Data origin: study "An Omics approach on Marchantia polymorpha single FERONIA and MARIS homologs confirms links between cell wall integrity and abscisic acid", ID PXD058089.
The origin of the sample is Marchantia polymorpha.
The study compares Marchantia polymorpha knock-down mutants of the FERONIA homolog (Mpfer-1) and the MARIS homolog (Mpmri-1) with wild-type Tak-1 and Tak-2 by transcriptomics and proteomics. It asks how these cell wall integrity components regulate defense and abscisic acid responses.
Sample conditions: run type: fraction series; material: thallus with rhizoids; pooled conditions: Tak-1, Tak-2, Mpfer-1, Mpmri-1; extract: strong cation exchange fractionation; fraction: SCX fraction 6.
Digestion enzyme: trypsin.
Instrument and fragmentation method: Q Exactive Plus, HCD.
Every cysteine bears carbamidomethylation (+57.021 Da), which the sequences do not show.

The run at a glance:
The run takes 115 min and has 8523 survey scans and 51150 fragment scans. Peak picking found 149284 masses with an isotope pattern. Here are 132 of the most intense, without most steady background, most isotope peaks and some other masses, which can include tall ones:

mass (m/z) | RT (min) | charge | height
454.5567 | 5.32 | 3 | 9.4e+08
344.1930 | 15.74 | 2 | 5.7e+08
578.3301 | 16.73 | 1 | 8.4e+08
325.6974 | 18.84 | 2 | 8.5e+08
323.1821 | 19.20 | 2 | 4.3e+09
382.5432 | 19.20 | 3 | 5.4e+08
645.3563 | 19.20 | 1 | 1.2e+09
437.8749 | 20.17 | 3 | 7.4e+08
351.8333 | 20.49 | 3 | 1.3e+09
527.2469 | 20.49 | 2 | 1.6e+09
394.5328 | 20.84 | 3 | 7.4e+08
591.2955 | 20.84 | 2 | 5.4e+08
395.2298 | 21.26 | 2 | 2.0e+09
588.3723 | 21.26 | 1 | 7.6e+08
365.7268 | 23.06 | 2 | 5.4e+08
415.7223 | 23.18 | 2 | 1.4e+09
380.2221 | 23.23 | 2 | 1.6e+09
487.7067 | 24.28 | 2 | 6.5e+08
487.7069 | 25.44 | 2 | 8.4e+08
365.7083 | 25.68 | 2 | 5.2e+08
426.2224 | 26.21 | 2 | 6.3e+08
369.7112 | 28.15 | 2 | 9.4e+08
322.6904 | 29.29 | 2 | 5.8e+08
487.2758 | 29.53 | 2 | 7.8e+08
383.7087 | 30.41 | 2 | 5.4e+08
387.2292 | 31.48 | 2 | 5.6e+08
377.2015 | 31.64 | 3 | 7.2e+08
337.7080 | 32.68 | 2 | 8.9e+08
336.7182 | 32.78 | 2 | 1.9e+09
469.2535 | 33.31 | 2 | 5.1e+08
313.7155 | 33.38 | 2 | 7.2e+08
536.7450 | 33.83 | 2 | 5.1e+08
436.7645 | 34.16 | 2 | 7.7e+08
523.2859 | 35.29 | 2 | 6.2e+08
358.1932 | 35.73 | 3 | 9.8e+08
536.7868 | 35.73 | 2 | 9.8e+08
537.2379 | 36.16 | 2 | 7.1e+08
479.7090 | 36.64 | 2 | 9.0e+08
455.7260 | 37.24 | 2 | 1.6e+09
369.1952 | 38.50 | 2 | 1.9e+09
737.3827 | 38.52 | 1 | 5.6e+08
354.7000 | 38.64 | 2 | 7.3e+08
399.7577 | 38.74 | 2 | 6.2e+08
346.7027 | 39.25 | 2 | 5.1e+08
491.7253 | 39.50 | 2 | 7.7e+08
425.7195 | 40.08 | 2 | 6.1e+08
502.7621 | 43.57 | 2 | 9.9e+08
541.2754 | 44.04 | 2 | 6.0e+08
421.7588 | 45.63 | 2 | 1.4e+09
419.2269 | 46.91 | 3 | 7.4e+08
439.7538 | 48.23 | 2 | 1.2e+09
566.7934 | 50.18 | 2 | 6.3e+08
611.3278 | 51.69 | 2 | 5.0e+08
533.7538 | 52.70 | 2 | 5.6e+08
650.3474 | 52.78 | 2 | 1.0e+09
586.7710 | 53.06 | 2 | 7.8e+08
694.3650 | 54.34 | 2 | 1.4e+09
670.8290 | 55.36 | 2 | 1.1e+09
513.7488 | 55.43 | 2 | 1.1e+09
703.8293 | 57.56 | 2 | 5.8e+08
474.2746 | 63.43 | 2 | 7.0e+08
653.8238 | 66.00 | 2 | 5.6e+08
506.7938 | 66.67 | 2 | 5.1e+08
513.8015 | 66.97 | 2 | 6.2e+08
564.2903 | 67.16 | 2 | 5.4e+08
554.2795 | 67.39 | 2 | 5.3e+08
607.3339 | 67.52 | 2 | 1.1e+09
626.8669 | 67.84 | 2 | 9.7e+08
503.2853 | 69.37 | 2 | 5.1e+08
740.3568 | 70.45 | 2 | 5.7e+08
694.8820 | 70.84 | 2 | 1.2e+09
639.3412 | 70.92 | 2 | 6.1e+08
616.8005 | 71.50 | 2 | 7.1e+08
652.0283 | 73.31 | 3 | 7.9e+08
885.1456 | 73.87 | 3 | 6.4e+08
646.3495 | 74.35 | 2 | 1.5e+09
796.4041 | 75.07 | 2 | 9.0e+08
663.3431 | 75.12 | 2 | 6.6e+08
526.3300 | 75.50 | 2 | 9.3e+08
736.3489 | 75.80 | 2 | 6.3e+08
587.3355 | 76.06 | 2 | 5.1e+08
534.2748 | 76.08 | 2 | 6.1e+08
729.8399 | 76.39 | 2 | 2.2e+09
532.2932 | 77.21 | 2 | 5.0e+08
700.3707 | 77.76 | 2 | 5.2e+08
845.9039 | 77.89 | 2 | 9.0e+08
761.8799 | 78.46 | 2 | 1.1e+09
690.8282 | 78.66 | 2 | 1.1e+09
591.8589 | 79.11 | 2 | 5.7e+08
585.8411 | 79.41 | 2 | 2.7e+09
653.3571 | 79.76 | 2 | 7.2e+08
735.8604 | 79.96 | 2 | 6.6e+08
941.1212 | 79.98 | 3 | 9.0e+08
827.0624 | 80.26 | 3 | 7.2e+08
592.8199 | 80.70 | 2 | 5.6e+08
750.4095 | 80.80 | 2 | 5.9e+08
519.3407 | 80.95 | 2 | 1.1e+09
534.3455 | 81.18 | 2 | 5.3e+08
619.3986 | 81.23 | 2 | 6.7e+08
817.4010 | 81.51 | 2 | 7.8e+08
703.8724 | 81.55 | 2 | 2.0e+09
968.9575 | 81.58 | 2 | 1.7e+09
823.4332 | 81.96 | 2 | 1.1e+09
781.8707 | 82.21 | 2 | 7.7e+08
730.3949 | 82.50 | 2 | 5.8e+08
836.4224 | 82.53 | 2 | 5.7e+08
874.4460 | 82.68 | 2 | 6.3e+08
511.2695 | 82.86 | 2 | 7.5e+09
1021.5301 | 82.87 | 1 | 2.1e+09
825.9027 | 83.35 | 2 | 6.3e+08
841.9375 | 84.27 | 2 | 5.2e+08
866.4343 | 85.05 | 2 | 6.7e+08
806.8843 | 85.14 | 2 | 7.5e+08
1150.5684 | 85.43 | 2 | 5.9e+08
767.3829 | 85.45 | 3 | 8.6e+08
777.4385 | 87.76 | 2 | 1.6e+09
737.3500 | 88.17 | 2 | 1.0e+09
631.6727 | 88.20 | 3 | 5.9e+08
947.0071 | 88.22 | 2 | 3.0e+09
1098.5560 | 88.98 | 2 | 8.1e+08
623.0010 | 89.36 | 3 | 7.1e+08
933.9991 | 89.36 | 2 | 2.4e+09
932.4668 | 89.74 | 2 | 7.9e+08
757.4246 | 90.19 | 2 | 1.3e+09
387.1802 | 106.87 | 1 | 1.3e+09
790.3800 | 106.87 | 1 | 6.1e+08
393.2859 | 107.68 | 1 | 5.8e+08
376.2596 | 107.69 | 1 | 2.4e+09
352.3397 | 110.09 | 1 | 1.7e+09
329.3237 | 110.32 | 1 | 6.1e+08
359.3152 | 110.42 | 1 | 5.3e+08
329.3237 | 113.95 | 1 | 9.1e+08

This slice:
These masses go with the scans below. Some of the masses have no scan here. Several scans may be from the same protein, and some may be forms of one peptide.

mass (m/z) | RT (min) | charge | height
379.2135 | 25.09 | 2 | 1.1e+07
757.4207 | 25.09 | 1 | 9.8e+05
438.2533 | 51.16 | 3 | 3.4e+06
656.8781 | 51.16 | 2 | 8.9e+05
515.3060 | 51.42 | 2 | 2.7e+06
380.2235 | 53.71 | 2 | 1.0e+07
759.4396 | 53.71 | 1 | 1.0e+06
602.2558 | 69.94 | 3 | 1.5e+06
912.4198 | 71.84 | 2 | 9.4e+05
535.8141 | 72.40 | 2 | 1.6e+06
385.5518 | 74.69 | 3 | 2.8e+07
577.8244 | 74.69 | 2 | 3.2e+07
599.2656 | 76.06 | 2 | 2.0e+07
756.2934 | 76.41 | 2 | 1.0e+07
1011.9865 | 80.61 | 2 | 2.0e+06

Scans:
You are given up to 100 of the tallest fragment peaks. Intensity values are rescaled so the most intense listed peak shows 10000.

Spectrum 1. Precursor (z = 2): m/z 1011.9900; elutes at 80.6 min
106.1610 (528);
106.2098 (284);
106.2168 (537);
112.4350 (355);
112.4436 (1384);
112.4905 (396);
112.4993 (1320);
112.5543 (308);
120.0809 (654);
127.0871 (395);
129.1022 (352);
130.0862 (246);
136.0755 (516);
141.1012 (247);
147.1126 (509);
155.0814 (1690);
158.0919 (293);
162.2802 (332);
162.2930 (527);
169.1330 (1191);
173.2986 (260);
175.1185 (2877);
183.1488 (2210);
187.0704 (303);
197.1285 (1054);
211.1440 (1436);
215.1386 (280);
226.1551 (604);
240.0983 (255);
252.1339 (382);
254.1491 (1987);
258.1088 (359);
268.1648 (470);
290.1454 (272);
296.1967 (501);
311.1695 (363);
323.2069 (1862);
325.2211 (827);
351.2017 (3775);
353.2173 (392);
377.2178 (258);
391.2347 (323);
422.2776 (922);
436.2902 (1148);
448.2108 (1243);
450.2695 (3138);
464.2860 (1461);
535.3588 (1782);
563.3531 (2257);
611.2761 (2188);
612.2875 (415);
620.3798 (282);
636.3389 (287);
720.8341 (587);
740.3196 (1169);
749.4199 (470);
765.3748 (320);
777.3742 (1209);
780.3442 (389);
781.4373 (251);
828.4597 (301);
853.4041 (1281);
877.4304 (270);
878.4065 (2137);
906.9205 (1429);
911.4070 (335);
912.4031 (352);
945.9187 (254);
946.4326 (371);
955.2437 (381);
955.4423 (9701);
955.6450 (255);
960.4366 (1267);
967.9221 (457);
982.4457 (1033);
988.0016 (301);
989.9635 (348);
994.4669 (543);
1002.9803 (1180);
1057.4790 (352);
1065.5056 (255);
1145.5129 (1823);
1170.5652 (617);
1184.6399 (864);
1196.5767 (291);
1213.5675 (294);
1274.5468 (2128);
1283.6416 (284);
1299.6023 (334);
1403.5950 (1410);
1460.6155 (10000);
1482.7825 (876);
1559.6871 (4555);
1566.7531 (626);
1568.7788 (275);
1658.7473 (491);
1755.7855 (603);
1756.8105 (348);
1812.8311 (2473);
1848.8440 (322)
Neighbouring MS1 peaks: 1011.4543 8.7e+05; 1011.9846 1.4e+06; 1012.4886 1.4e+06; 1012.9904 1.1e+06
Ion assignments: {"y1 +R": 175.1185, "y2 +D": 290.1454, "y4 +GT": 448.2108, "y5 +Y": 611.2761, "y6 +E": 740.3196, "y7 +L": 853.4041, "y8 +E": 982.4457, "y9 +Y": 1145.5129, "y10 +E": 1274.5468, "y11 +E": 1403.5950, "y12 +G": 1460.6155, "y13 +V": 1559.6871, "y13^2+": 780.3442, "y14 +V": 1658.7473, "y15^2+ +P": 878.4065, "y16 +G": 1812.8311, "y16^2+": 906.9205, "y17^2+ +P": 955.4423, "b2 +LP": 211.1440, "b3 +G": 268.1648, "b5 +PV": 464.2860, "b6 +V": 563.3531, "b7 +G": 620.3798, "b8 +E": 749.4199, "b11 +EYE": 1170.5652, "b12 +L": 1283.6416, "b17": 1848.8440, "y1-NH3": 158.0919, "y17-H2O^2+": 946.4326, "a2": 183.1488, "a5": 436.2902, "a6": 535.3588, "precursor-H2O^2+": 1002.9803, "int. PG-CO": 127.0871, "int. PG": 155.0814, "int. PV-CO": 169.1330, "int. GE": 187.0704, "int. PV": 197.1285, "int. PGP": 252.1339, "int. GPV": 254.1491, "int. PVV": 296.1967, "int. PGPV": 351.2017, "int. GPVV": 353.2173, "int. PGPVV": 450.2695, "imm. Y": 136.0755}
Top hit: LPGPVVGEEYELEYGTDR
Estimated probability: 0.99
Other contenders: nothing close

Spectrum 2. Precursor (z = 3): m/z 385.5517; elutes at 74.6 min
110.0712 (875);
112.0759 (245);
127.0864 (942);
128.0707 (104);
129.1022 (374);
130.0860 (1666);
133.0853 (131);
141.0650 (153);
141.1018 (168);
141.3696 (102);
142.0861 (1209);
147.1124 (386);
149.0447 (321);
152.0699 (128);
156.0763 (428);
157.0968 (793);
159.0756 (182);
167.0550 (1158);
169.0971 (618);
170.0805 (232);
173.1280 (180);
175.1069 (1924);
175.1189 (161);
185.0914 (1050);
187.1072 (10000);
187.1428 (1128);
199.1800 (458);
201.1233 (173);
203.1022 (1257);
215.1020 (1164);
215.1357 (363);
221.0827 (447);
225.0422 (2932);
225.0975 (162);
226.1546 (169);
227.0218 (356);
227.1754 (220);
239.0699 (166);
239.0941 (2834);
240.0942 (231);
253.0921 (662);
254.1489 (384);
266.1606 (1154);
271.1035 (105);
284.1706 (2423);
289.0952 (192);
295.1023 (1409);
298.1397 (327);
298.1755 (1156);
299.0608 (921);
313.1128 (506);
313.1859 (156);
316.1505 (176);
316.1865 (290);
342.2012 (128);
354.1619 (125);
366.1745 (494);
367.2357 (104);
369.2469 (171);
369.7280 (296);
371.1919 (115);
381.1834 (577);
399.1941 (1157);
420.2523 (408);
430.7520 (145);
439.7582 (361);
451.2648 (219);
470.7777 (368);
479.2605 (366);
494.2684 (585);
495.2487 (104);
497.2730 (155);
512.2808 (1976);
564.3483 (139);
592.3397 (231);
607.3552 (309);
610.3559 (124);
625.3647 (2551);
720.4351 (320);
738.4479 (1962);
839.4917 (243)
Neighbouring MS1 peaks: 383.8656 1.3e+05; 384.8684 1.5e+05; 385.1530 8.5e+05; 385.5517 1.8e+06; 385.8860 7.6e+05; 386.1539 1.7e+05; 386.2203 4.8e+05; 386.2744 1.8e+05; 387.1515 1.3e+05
Ion assignments: {"y1 +K": 147.1124, "y2 +H": 284.1706, "y3 +D": 399.1941, "y4 +L": 512.2808, "y5 +L": 625.3647, "y5^2+": 313.1859, "y6 +L": 738.4479, "y6^2+": 369.7280, "y7 +T": 839.4917, "y7^2+": 420.2523, "y8^2+ +T": 470.7777, "b2 +DV": 215.1020, "b3 +T": 316.1505, "y1-H2O": 129.1022, "y1-NH3": 130.0860, "y2-H2O": 266.1606, "y3-H2O": 381.1834, "y4-H2O": 494.2684, "y5-H2O": 607.3552, "y6-H2O": 720.4351, "b3-H2O": 298.1397, "a2": 187.1072, "int. VT-CO": 173.1280, "int. TT-CO": 175.1069, "int. TT-H2O": 185.0914, "int. LL-CO": 199.1800, "int. VT": 201.1233, "int. TT": 203.1022, "int. DH-CO": 225.0975, "int. LL": 227.1754, "int. DH": 253.0921, "int. TTL-H2O": 298.1755, "int. TTL": 316.1865, "int. LLD": 342.2012, "int. LDH": 366.1745, "int. LLDH": 479.2605, "imm. H": 110.0712}
Top hit: DVTTLLLDHK
Estimated probability: 0.99
Other contenders: nothing close

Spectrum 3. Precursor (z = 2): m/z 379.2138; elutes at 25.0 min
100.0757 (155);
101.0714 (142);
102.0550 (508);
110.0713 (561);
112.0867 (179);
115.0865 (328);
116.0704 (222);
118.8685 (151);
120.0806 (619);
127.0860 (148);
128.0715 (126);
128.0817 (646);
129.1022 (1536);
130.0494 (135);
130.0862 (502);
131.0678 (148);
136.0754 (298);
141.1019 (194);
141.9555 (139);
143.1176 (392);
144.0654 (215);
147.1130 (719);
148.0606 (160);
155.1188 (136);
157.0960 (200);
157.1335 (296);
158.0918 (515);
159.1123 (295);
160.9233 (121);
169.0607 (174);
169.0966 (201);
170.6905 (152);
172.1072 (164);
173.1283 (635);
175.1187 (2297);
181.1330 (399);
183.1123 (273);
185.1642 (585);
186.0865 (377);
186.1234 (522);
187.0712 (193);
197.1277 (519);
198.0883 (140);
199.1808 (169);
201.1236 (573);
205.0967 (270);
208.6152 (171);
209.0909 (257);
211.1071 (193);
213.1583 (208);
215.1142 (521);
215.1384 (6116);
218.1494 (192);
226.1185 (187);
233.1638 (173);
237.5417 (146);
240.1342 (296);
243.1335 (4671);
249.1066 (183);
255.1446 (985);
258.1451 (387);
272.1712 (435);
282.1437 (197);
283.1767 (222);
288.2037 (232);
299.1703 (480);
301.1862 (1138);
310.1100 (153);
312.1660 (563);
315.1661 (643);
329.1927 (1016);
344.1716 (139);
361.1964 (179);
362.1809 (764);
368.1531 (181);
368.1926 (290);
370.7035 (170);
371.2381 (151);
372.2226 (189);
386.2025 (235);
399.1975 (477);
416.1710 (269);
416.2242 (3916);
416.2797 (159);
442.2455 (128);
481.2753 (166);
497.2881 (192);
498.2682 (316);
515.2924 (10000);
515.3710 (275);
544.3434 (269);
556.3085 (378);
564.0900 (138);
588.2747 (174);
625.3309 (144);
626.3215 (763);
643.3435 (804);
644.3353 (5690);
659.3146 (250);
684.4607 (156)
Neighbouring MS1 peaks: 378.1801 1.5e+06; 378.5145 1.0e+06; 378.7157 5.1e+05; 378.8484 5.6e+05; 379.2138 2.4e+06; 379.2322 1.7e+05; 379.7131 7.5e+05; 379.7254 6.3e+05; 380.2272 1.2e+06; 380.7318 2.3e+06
Ion assignments: {"y1 +R": 175.1187, "y2 +P": 272.1712, "y3 +G": 329.1927, "y4 +S": 416.2242, "y4^2+": 208.6152, "y5 +V": 515.2924, "y6 +E": 644.3353, "b2 +IE": 243.1335, "y1-NH3": 158.0918, "y2-NH3": 255.1446, "y3-NH3": 312.1660, "y4-NH3": 399.1975, "y5-NH3": 498.2682, "y6-H2O": 626.3215, "a2": 215.1384, "precursor-NH3^2+": 370.7035, "imm. E": 102.0550, "imm. R-NH3": 112.0867}
Top hit: IEVSGPR
Estimated probability: 0.99
Other contenders: nothing close

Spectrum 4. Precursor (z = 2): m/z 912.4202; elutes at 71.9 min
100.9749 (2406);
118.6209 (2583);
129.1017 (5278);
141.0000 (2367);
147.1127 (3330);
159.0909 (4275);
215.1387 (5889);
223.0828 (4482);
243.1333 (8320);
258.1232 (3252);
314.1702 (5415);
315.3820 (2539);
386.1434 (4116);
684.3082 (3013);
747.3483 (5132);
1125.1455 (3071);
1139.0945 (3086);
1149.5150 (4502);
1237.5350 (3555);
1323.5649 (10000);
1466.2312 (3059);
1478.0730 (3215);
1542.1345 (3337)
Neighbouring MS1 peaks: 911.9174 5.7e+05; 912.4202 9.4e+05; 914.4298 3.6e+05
Ion assignments: no ion series assigned
Top hit: unassigned

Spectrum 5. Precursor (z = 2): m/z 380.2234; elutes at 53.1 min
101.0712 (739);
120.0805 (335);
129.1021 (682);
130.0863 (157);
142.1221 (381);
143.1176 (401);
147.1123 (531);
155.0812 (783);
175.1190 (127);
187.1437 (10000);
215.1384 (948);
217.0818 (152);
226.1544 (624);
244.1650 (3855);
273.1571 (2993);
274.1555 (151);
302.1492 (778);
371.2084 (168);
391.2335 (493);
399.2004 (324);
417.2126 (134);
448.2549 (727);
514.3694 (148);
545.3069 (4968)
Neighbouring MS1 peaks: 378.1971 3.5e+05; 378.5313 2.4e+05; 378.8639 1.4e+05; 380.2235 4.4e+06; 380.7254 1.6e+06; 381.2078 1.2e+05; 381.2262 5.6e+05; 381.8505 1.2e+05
Ion assignments: {"y1 +K": 147.1123, "y2 +P": 244.1650, "y3 +F": 391.2335, "y4 +G": 448.2549, "y5 +P": 545.3069, "y5^2+": 273.1571, "b2 +TI": 215.1384, "y1-H2O": 129.1021, "y1-NH3": 130.0863, "y2-H2O": 226.1544, "a2": 187.1437, "int. PG": 155.0812, "int. PGF": 302.1492, "int. PGFP": 399.2004, "imm. F": 120.0805}
Top hit: TIPGFPK
Estimated probability: 0.99
Other contenders: nothing close

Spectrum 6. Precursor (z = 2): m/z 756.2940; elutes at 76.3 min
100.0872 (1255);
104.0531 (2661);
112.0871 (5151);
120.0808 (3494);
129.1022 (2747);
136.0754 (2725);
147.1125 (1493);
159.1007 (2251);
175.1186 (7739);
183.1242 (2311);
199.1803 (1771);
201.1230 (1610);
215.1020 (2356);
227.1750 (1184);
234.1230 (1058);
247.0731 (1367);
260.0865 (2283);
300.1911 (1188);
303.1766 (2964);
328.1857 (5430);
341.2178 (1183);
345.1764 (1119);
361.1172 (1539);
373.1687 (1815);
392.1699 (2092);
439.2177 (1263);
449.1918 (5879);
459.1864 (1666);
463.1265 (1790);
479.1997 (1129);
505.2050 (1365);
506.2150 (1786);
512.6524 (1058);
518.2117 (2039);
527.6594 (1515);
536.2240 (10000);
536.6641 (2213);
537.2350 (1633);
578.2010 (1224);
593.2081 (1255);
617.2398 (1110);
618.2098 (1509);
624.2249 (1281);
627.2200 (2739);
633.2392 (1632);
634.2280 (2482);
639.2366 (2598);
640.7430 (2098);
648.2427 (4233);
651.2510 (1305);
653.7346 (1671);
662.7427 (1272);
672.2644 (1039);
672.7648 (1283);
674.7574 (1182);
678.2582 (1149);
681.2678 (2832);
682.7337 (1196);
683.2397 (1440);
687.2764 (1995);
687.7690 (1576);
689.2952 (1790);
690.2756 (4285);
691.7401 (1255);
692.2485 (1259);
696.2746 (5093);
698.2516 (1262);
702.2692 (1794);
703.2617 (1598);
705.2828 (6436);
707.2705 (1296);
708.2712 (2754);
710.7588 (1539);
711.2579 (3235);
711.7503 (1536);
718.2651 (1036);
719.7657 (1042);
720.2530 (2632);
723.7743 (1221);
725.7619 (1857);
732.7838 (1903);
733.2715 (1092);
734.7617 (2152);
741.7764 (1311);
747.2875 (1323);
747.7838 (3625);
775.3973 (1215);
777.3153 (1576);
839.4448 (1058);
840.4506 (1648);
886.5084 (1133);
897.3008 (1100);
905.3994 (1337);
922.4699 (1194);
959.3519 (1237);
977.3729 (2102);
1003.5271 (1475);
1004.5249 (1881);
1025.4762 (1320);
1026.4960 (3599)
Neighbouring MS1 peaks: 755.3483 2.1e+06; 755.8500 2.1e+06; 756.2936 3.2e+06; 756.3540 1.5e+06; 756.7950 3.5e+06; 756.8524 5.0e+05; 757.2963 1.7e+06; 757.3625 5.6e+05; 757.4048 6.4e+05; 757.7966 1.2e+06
Ion assignments: no ion series assigned
Top hit: no peptide assigned

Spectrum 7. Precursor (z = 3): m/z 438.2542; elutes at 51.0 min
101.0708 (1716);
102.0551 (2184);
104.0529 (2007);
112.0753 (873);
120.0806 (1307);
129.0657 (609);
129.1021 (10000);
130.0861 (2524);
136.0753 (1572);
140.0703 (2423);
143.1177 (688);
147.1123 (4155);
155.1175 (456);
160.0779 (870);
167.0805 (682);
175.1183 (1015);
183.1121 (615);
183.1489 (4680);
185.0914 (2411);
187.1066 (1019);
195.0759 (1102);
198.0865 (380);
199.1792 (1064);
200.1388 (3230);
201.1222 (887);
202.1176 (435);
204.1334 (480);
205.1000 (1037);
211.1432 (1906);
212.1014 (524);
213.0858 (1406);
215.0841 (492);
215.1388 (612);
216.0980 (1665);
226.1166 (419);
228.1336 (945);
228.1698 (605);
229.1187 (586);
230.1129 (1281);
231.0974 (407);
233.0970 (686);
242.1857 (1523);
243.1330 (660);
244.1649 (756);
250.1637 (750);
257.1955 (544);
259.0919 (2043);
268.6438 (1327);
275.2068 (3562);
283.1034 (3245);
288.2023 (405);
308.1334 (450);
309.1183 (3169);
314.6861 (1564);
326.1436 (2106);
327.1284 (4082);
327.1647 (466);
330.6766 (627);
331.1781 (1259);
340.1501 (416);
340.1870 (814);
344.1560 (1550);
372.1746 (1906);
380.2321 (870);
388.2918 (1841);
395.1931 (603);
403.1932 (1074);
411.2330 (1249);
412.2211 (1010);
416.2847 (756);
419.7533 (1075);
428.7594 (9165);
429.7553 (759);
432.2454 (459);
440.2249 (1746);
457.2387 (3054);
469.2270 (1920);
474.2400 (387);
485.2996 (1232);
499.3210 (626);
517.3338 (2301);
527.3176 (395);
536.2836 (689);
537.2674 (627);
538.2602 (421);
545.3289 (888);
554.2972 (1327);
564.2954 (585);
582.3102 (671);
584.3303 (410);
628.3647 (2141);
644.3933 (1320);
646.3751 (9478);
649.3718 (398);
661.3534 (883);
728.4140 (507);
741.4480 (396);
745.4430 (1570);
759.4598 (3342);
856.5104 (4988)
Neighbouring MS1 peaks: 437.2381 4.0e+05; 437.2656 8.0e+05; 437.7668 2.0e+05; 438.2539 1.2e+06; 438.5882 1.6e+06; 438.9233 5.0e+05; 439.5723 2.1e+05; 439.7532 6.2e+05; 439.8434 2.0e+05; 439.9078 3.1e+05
Ion assignments: {"y1 +K": 147.1123, "y2 +K": 275.2068, "y3 +I": 388.2918, "y4 +E": 517.3338, "y5 +E": 646.3751, "y6 +I": 759.4598, "y6^2+": 380.2321, "y7 +P": 856.5104, "y7^2+": 428.7594, "y8^2+ +L": 485.2996, "b2 +QT": 230.1129, "b3 +N": 344.1560, "b4 +L": 457.2387, "b5 +P": 554.2972, "y1-H2O": 129.1021, "y1-NH3": 130.0861, "y2-H2O": 257.1955, "y4-H2O": 499.3210, "y4-H2O^2+": 250.1637, "y5-H2O": 628.3647, "y5-H2O^2+": 314.6861, "y6-H2O": 741.4480, "y7-H2O^2+": 419.7533, "y10-NH3^2+": 584.3303, "b2-H2O": 212.1014, "b2-NH3": 213.0858, "b3-H2O": 326.1436, "b3-NH3": 327.1284, "b5-H2O": 536.2836, "b5-NH3": 537.2674, "a1": 101.0708, "a2": 202.1176, "precursor-H2O^3+": 432.2454, "int. LP-CO": 183.1489, "int. TN-H2O": 198.0865, "int. NL-CO": 200.1388, "int. LP": 211.1432, "int. IE-CO": 215.1388, "int. TN": 216.0980, "int. NL": 228.1336, "int. EE-CO": 231.0974, "int. IK": 242.1857, "int. IE": 243.1330, "int. EE": 259.0919, "int. PIE": 340.1870, "int. IEE": 372.1746, "int. PIEE": 469.2270, "int. PIEEI": 582.3102, "imm. E": 102.0551}
Top hit: QTNLPIEEIKK
Estimated probability: 0.99
Other contenders: nothing close

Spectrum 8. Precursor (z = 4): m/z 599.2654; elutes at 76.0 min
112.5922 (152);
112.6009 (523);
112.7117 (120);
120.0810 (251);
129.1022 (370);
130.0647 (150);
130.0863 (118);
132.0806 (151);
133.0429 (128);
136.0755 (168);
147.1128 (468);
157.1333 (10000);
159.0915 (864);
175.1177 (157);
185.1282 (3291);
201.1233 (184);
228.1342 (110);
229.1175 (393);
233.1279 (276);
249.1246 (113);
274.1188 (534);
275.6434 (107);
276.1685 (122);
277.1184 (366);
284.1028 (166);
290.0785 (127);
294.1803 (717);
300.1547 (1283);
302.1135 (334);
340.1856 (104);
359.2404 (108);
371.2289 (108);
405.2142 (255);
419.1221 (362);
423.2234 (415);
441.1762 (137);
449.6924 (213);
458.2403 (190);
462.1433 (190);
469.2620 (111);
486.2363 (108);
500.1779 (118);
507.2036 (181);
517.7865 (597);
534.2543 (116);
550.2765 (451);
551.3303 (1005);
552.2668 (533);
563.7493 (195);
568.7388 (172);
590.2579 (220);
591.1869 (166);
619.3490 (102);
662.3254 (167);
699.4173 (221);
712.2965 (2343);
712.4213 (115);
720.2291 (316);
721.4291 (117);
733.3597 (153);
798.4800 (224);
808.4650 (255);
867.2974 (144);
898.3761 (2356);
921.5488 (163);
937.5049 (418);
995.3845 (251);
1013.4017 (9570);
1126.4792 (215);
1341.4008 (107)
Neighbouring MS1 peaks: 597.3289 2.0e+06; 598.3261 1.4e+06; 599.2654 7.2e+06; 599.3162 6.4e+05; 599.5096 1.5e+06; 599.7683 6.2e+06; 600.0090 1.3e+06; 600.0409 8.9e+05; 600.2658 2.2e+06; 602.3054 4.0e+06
Ion assignments: no ion series assigned
Top hit: unknown

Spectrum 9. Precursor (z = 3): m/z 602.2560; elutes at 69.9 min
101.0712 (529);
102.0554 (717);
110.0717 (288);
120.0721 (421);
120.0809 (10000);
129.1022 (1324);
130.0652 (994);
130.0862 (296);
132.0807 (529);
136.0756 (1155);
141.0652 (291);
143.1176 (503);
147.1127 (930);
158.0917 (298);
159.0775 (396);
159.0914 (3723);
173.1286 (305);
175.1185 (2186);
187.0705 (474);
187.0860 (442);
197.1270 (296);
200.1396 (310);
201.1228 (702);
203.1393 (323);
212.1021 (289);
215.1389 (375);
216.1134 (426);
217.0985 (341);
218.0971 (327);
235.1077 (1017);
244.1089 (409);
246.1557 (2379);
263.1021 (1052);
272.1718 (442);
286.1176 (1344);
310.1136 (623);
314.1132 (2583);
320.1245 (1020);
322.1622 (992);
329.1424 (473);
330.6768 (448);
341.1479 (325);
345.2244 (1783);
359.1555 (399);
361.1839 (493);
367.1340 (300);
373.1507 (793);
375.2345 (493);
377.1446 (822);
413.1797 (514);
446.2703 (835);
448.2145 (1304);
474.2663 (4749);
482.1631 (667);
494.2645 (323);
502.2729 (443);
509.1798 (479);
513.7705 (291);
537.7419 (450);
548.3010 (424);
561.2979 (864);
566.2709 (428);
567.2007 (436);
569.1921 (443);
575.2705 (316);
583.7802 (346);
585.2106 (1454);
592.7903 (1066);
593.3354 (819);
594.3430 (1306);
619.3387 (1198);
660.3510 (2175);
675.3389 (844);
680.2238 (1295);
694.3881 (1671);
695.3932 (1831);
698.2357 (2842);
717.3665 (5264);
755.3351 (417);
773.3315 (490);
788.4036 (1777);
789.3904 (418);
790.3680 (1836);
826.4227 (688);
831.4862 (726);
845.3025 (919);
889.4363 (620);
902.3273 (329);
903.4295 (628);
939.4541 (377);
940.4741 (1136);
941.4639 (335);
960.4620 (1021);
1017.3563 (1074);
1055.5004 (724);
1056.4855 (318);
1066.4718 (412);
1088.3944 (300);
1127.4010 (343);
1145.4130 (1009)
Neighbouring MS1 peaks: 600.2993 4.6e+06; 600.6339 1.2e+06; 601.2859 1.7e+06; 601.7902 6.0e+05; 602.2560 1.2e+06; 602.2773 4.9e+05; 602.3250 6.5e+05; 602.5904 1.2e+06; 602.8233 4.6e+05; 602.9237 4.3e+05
Ion assignments: no ion series assigned
Top hit: unassigned

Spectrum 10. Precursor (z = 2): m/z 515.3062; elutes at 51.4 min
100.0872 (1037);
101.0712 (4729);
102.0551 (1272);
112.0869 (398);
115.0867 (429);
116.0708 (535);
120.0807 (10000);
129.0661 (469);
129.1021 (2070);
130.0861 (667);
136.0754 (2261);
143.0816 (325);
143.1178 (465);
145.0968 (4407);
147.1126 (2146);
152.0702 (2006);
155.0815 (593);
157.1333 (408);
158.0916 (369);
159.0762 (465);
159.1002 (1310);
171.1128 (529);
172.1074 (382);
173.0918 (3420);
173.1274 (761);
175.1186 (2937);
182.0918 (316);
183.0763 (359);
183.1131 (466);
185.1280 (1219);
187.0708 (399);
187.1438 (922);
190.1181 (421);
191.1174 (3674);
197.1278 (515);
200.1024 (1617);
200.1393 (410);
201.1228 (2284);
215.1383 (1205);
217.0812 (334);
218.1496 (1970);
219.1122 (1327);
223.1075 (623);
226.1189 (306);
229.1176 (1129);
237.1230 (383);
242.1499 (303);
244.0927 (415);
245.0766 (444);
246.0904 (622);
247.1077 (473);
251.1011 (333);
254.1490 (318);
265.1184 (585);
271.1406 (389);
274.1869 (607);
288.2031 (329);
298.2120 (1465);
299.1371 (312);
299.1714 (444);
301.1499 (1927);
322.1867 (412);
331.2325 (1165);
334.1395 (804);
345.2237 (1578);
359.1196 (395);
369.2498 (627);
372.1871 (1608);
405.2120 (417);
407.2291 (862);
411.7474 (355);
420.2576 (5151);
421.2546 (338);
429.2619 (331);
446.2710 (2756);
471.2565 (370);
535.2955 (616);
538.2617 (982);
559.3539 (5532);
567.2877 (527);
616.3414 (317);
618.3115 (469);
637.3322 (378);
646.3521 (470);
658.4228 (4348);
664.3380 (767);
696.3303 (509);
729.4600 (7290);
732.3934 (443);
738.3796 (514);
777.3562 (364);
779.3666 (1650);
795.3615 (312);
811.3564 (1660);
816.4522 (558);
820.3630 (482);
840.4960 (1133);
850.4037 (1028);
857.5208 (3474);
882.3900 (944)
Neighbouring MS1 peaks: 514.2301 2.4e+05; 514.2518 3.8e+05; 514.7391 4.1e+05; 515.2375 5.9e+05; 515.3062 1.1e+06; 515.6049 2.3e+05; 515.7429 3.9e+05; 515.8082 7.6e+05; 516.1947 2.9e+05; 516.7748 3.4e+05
Ion assignments: {"y1 +R": 175.1186, "y2 +I": 288.2031, "y3 +G": 345.2237, "y4 +T": 446.2710, "y5 +L": 559.3539, "y6 +V": 658.4228, "y7 +A": 729.4600, "y8 +Q": 857.5208, "y8^2+": 429.2619, "b2 +TA": 173.0918, "b3 +Q": 301.1499, "b4 +A": 372.1871, "b5 +V": 471.2565, "y1-NH3": 158.0916, "y8-NH3": 840.4960, "y8-H2O^2+": 420.2576, "b2-H2O": 155.0815, "a2": 145.0968, "int. AQA": 271.1406, "int. QAV": 299.1714, "imm. Q": 101.0712, "imm. R-NH3": 112.0869}
Top hit: TAQAVLTGIR
Estimated probability: 0.99
Other contenders: nothing close

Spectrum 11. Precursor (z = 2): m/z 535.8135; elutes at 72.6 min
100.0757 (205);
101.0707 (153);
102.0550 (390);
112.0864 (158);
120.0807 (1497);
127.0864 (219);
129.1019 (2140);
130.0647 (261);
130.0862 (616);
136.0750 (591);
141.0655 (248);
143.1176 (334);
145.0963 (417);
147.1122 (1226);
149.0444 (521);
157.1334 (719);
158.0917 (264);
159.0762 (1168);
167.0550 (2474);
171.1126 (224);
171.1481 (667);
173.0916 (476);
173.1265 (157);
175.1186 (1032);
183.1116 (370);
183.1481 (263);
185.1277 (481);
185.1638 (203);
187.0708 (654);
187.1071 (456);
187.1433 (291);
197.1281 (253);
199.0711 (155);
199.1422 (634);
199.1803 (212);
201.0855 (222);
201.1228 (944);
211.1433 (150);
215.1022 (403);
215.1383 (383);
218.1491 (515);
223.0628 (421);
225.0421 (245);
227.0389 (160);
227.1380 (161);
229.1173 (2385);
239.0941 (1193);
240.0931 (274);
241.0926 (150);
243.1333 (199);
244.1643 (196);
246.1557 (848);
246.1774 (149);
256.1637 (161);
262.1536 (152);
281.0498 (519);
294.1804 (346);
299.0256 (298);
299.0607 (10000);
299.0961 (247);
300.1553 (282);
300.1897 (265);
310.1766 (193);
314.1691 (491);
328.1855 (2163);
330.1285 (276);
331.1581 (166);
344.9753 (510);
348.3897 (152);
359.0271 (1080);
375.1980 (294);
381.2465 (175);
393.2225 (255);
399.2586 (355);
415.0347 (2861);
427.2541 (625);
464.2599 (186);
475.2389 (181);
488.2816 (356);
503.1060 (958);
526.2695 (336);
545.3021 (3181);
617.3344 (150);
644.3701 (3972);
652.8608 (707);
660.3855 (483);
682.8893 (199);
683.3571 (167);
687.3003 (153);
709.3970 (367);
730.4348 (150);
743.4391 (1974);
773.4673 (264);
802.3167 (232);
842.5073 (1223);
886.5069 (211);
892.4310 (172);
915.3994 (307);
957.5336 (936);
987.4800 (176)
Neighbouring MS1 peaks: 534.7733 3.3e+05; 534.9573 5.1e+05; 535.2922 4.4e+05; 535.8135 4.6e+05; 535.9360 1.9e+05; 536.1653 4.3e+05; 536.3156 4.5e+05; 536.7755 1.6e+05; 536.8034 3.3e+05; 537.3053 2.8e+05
Ion assignments: {"y1 +R": 175.1186, "y2 +A": 246.1557, "y3 +E": 375.1980, "y4 +I": 488.2816, "y5 +G": 545.3021, "y6 +V": 644.3701, "y7 +V": 743.4391, "y8 +V": 842.5073, "y9 +D": 957.5336, "b2 +ID": 229.1173, "b3 +V": 328.1855, "b4 +V": 427.2541, "y1-NH3": 158.0917, "b3-H2O": 310.1766, "a2": 201.1228, "a3": 300.1897, "a4": 399.2586, "int. VVG": 256.1637, "int. GIE": 300.1553, "int. DVV": 314.1691, "imm. E": 102.0550, "imm. R-NH3": 112.0864}
Top hit: IDVVVGIEAR
Estimated probability: 0.99
Other contenders: nothing close

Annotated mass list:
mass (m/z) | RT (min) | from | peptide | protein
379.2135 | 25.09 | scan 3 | IEVSGPR | Uncharacterized protein (A0A176WGH4)
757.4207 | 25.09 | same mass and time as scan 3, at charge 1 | IEVSGPR | Uncharacterized protein (A0A176WGH4)
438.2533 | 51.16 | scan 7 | QTNLPIEEIKK | Uncharacterized protein (A0A176WGH4)
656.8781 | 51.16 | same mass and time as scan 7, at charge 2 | QTNLPIEEIKK | Uncharacterized protein (A0A176WGH4)
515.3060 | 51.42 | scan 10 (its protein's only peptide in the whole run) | TAQAVLTGIR | Large ribosomal subunit protein uL22c (A0A176WPM8) (rests on one peptide)
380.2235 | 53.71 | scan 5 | TIPGFPK | adenine phosphoribosyltransferase (A0A176W6W9)
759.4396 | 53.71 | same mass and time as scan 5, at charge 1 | TIPGFPK | adenine phosphoribosyltransferase (A0A176W6W9)
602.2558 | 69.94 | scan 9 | no label | -
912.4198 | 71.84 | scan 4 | no label | -
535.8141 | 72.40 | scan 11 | IDVVVGIEAR | adenine phosphoribosyltransferase (A0A176W6W9)
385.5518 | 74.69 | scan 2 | DVTTLLLDHK | adenine phosphoribosyltransferase (A0A176W6W9)
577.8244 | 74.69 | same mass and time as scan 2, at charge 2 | DVTTLLLDHK | adenine phosphoribosyltransferase (A0A176W6W9)
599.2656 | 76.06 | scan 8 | no label | -
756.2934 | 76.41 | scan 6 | no label | -
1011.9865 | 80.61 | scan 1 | LPGPVVGEEYELEYGTDR | adenine phosphoribosyltransferase (A0A176W6W9)

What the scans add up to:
- Scans 1, 2, 5 and 11: 4 peptides of adenine phosphoribosyltransferase (AXG93_2446s1210, A0A176W6W9). These scans cover residues 21-27, 34-43, 61-70 and 95-112 of its 185 residues.
- Scans 3 and 7: 2 peptides of Uncharacterized protein (AXG93_1962s1030, A0A176WGH4). These scans cover residues 105-115 and 175-181 of its 248 residues.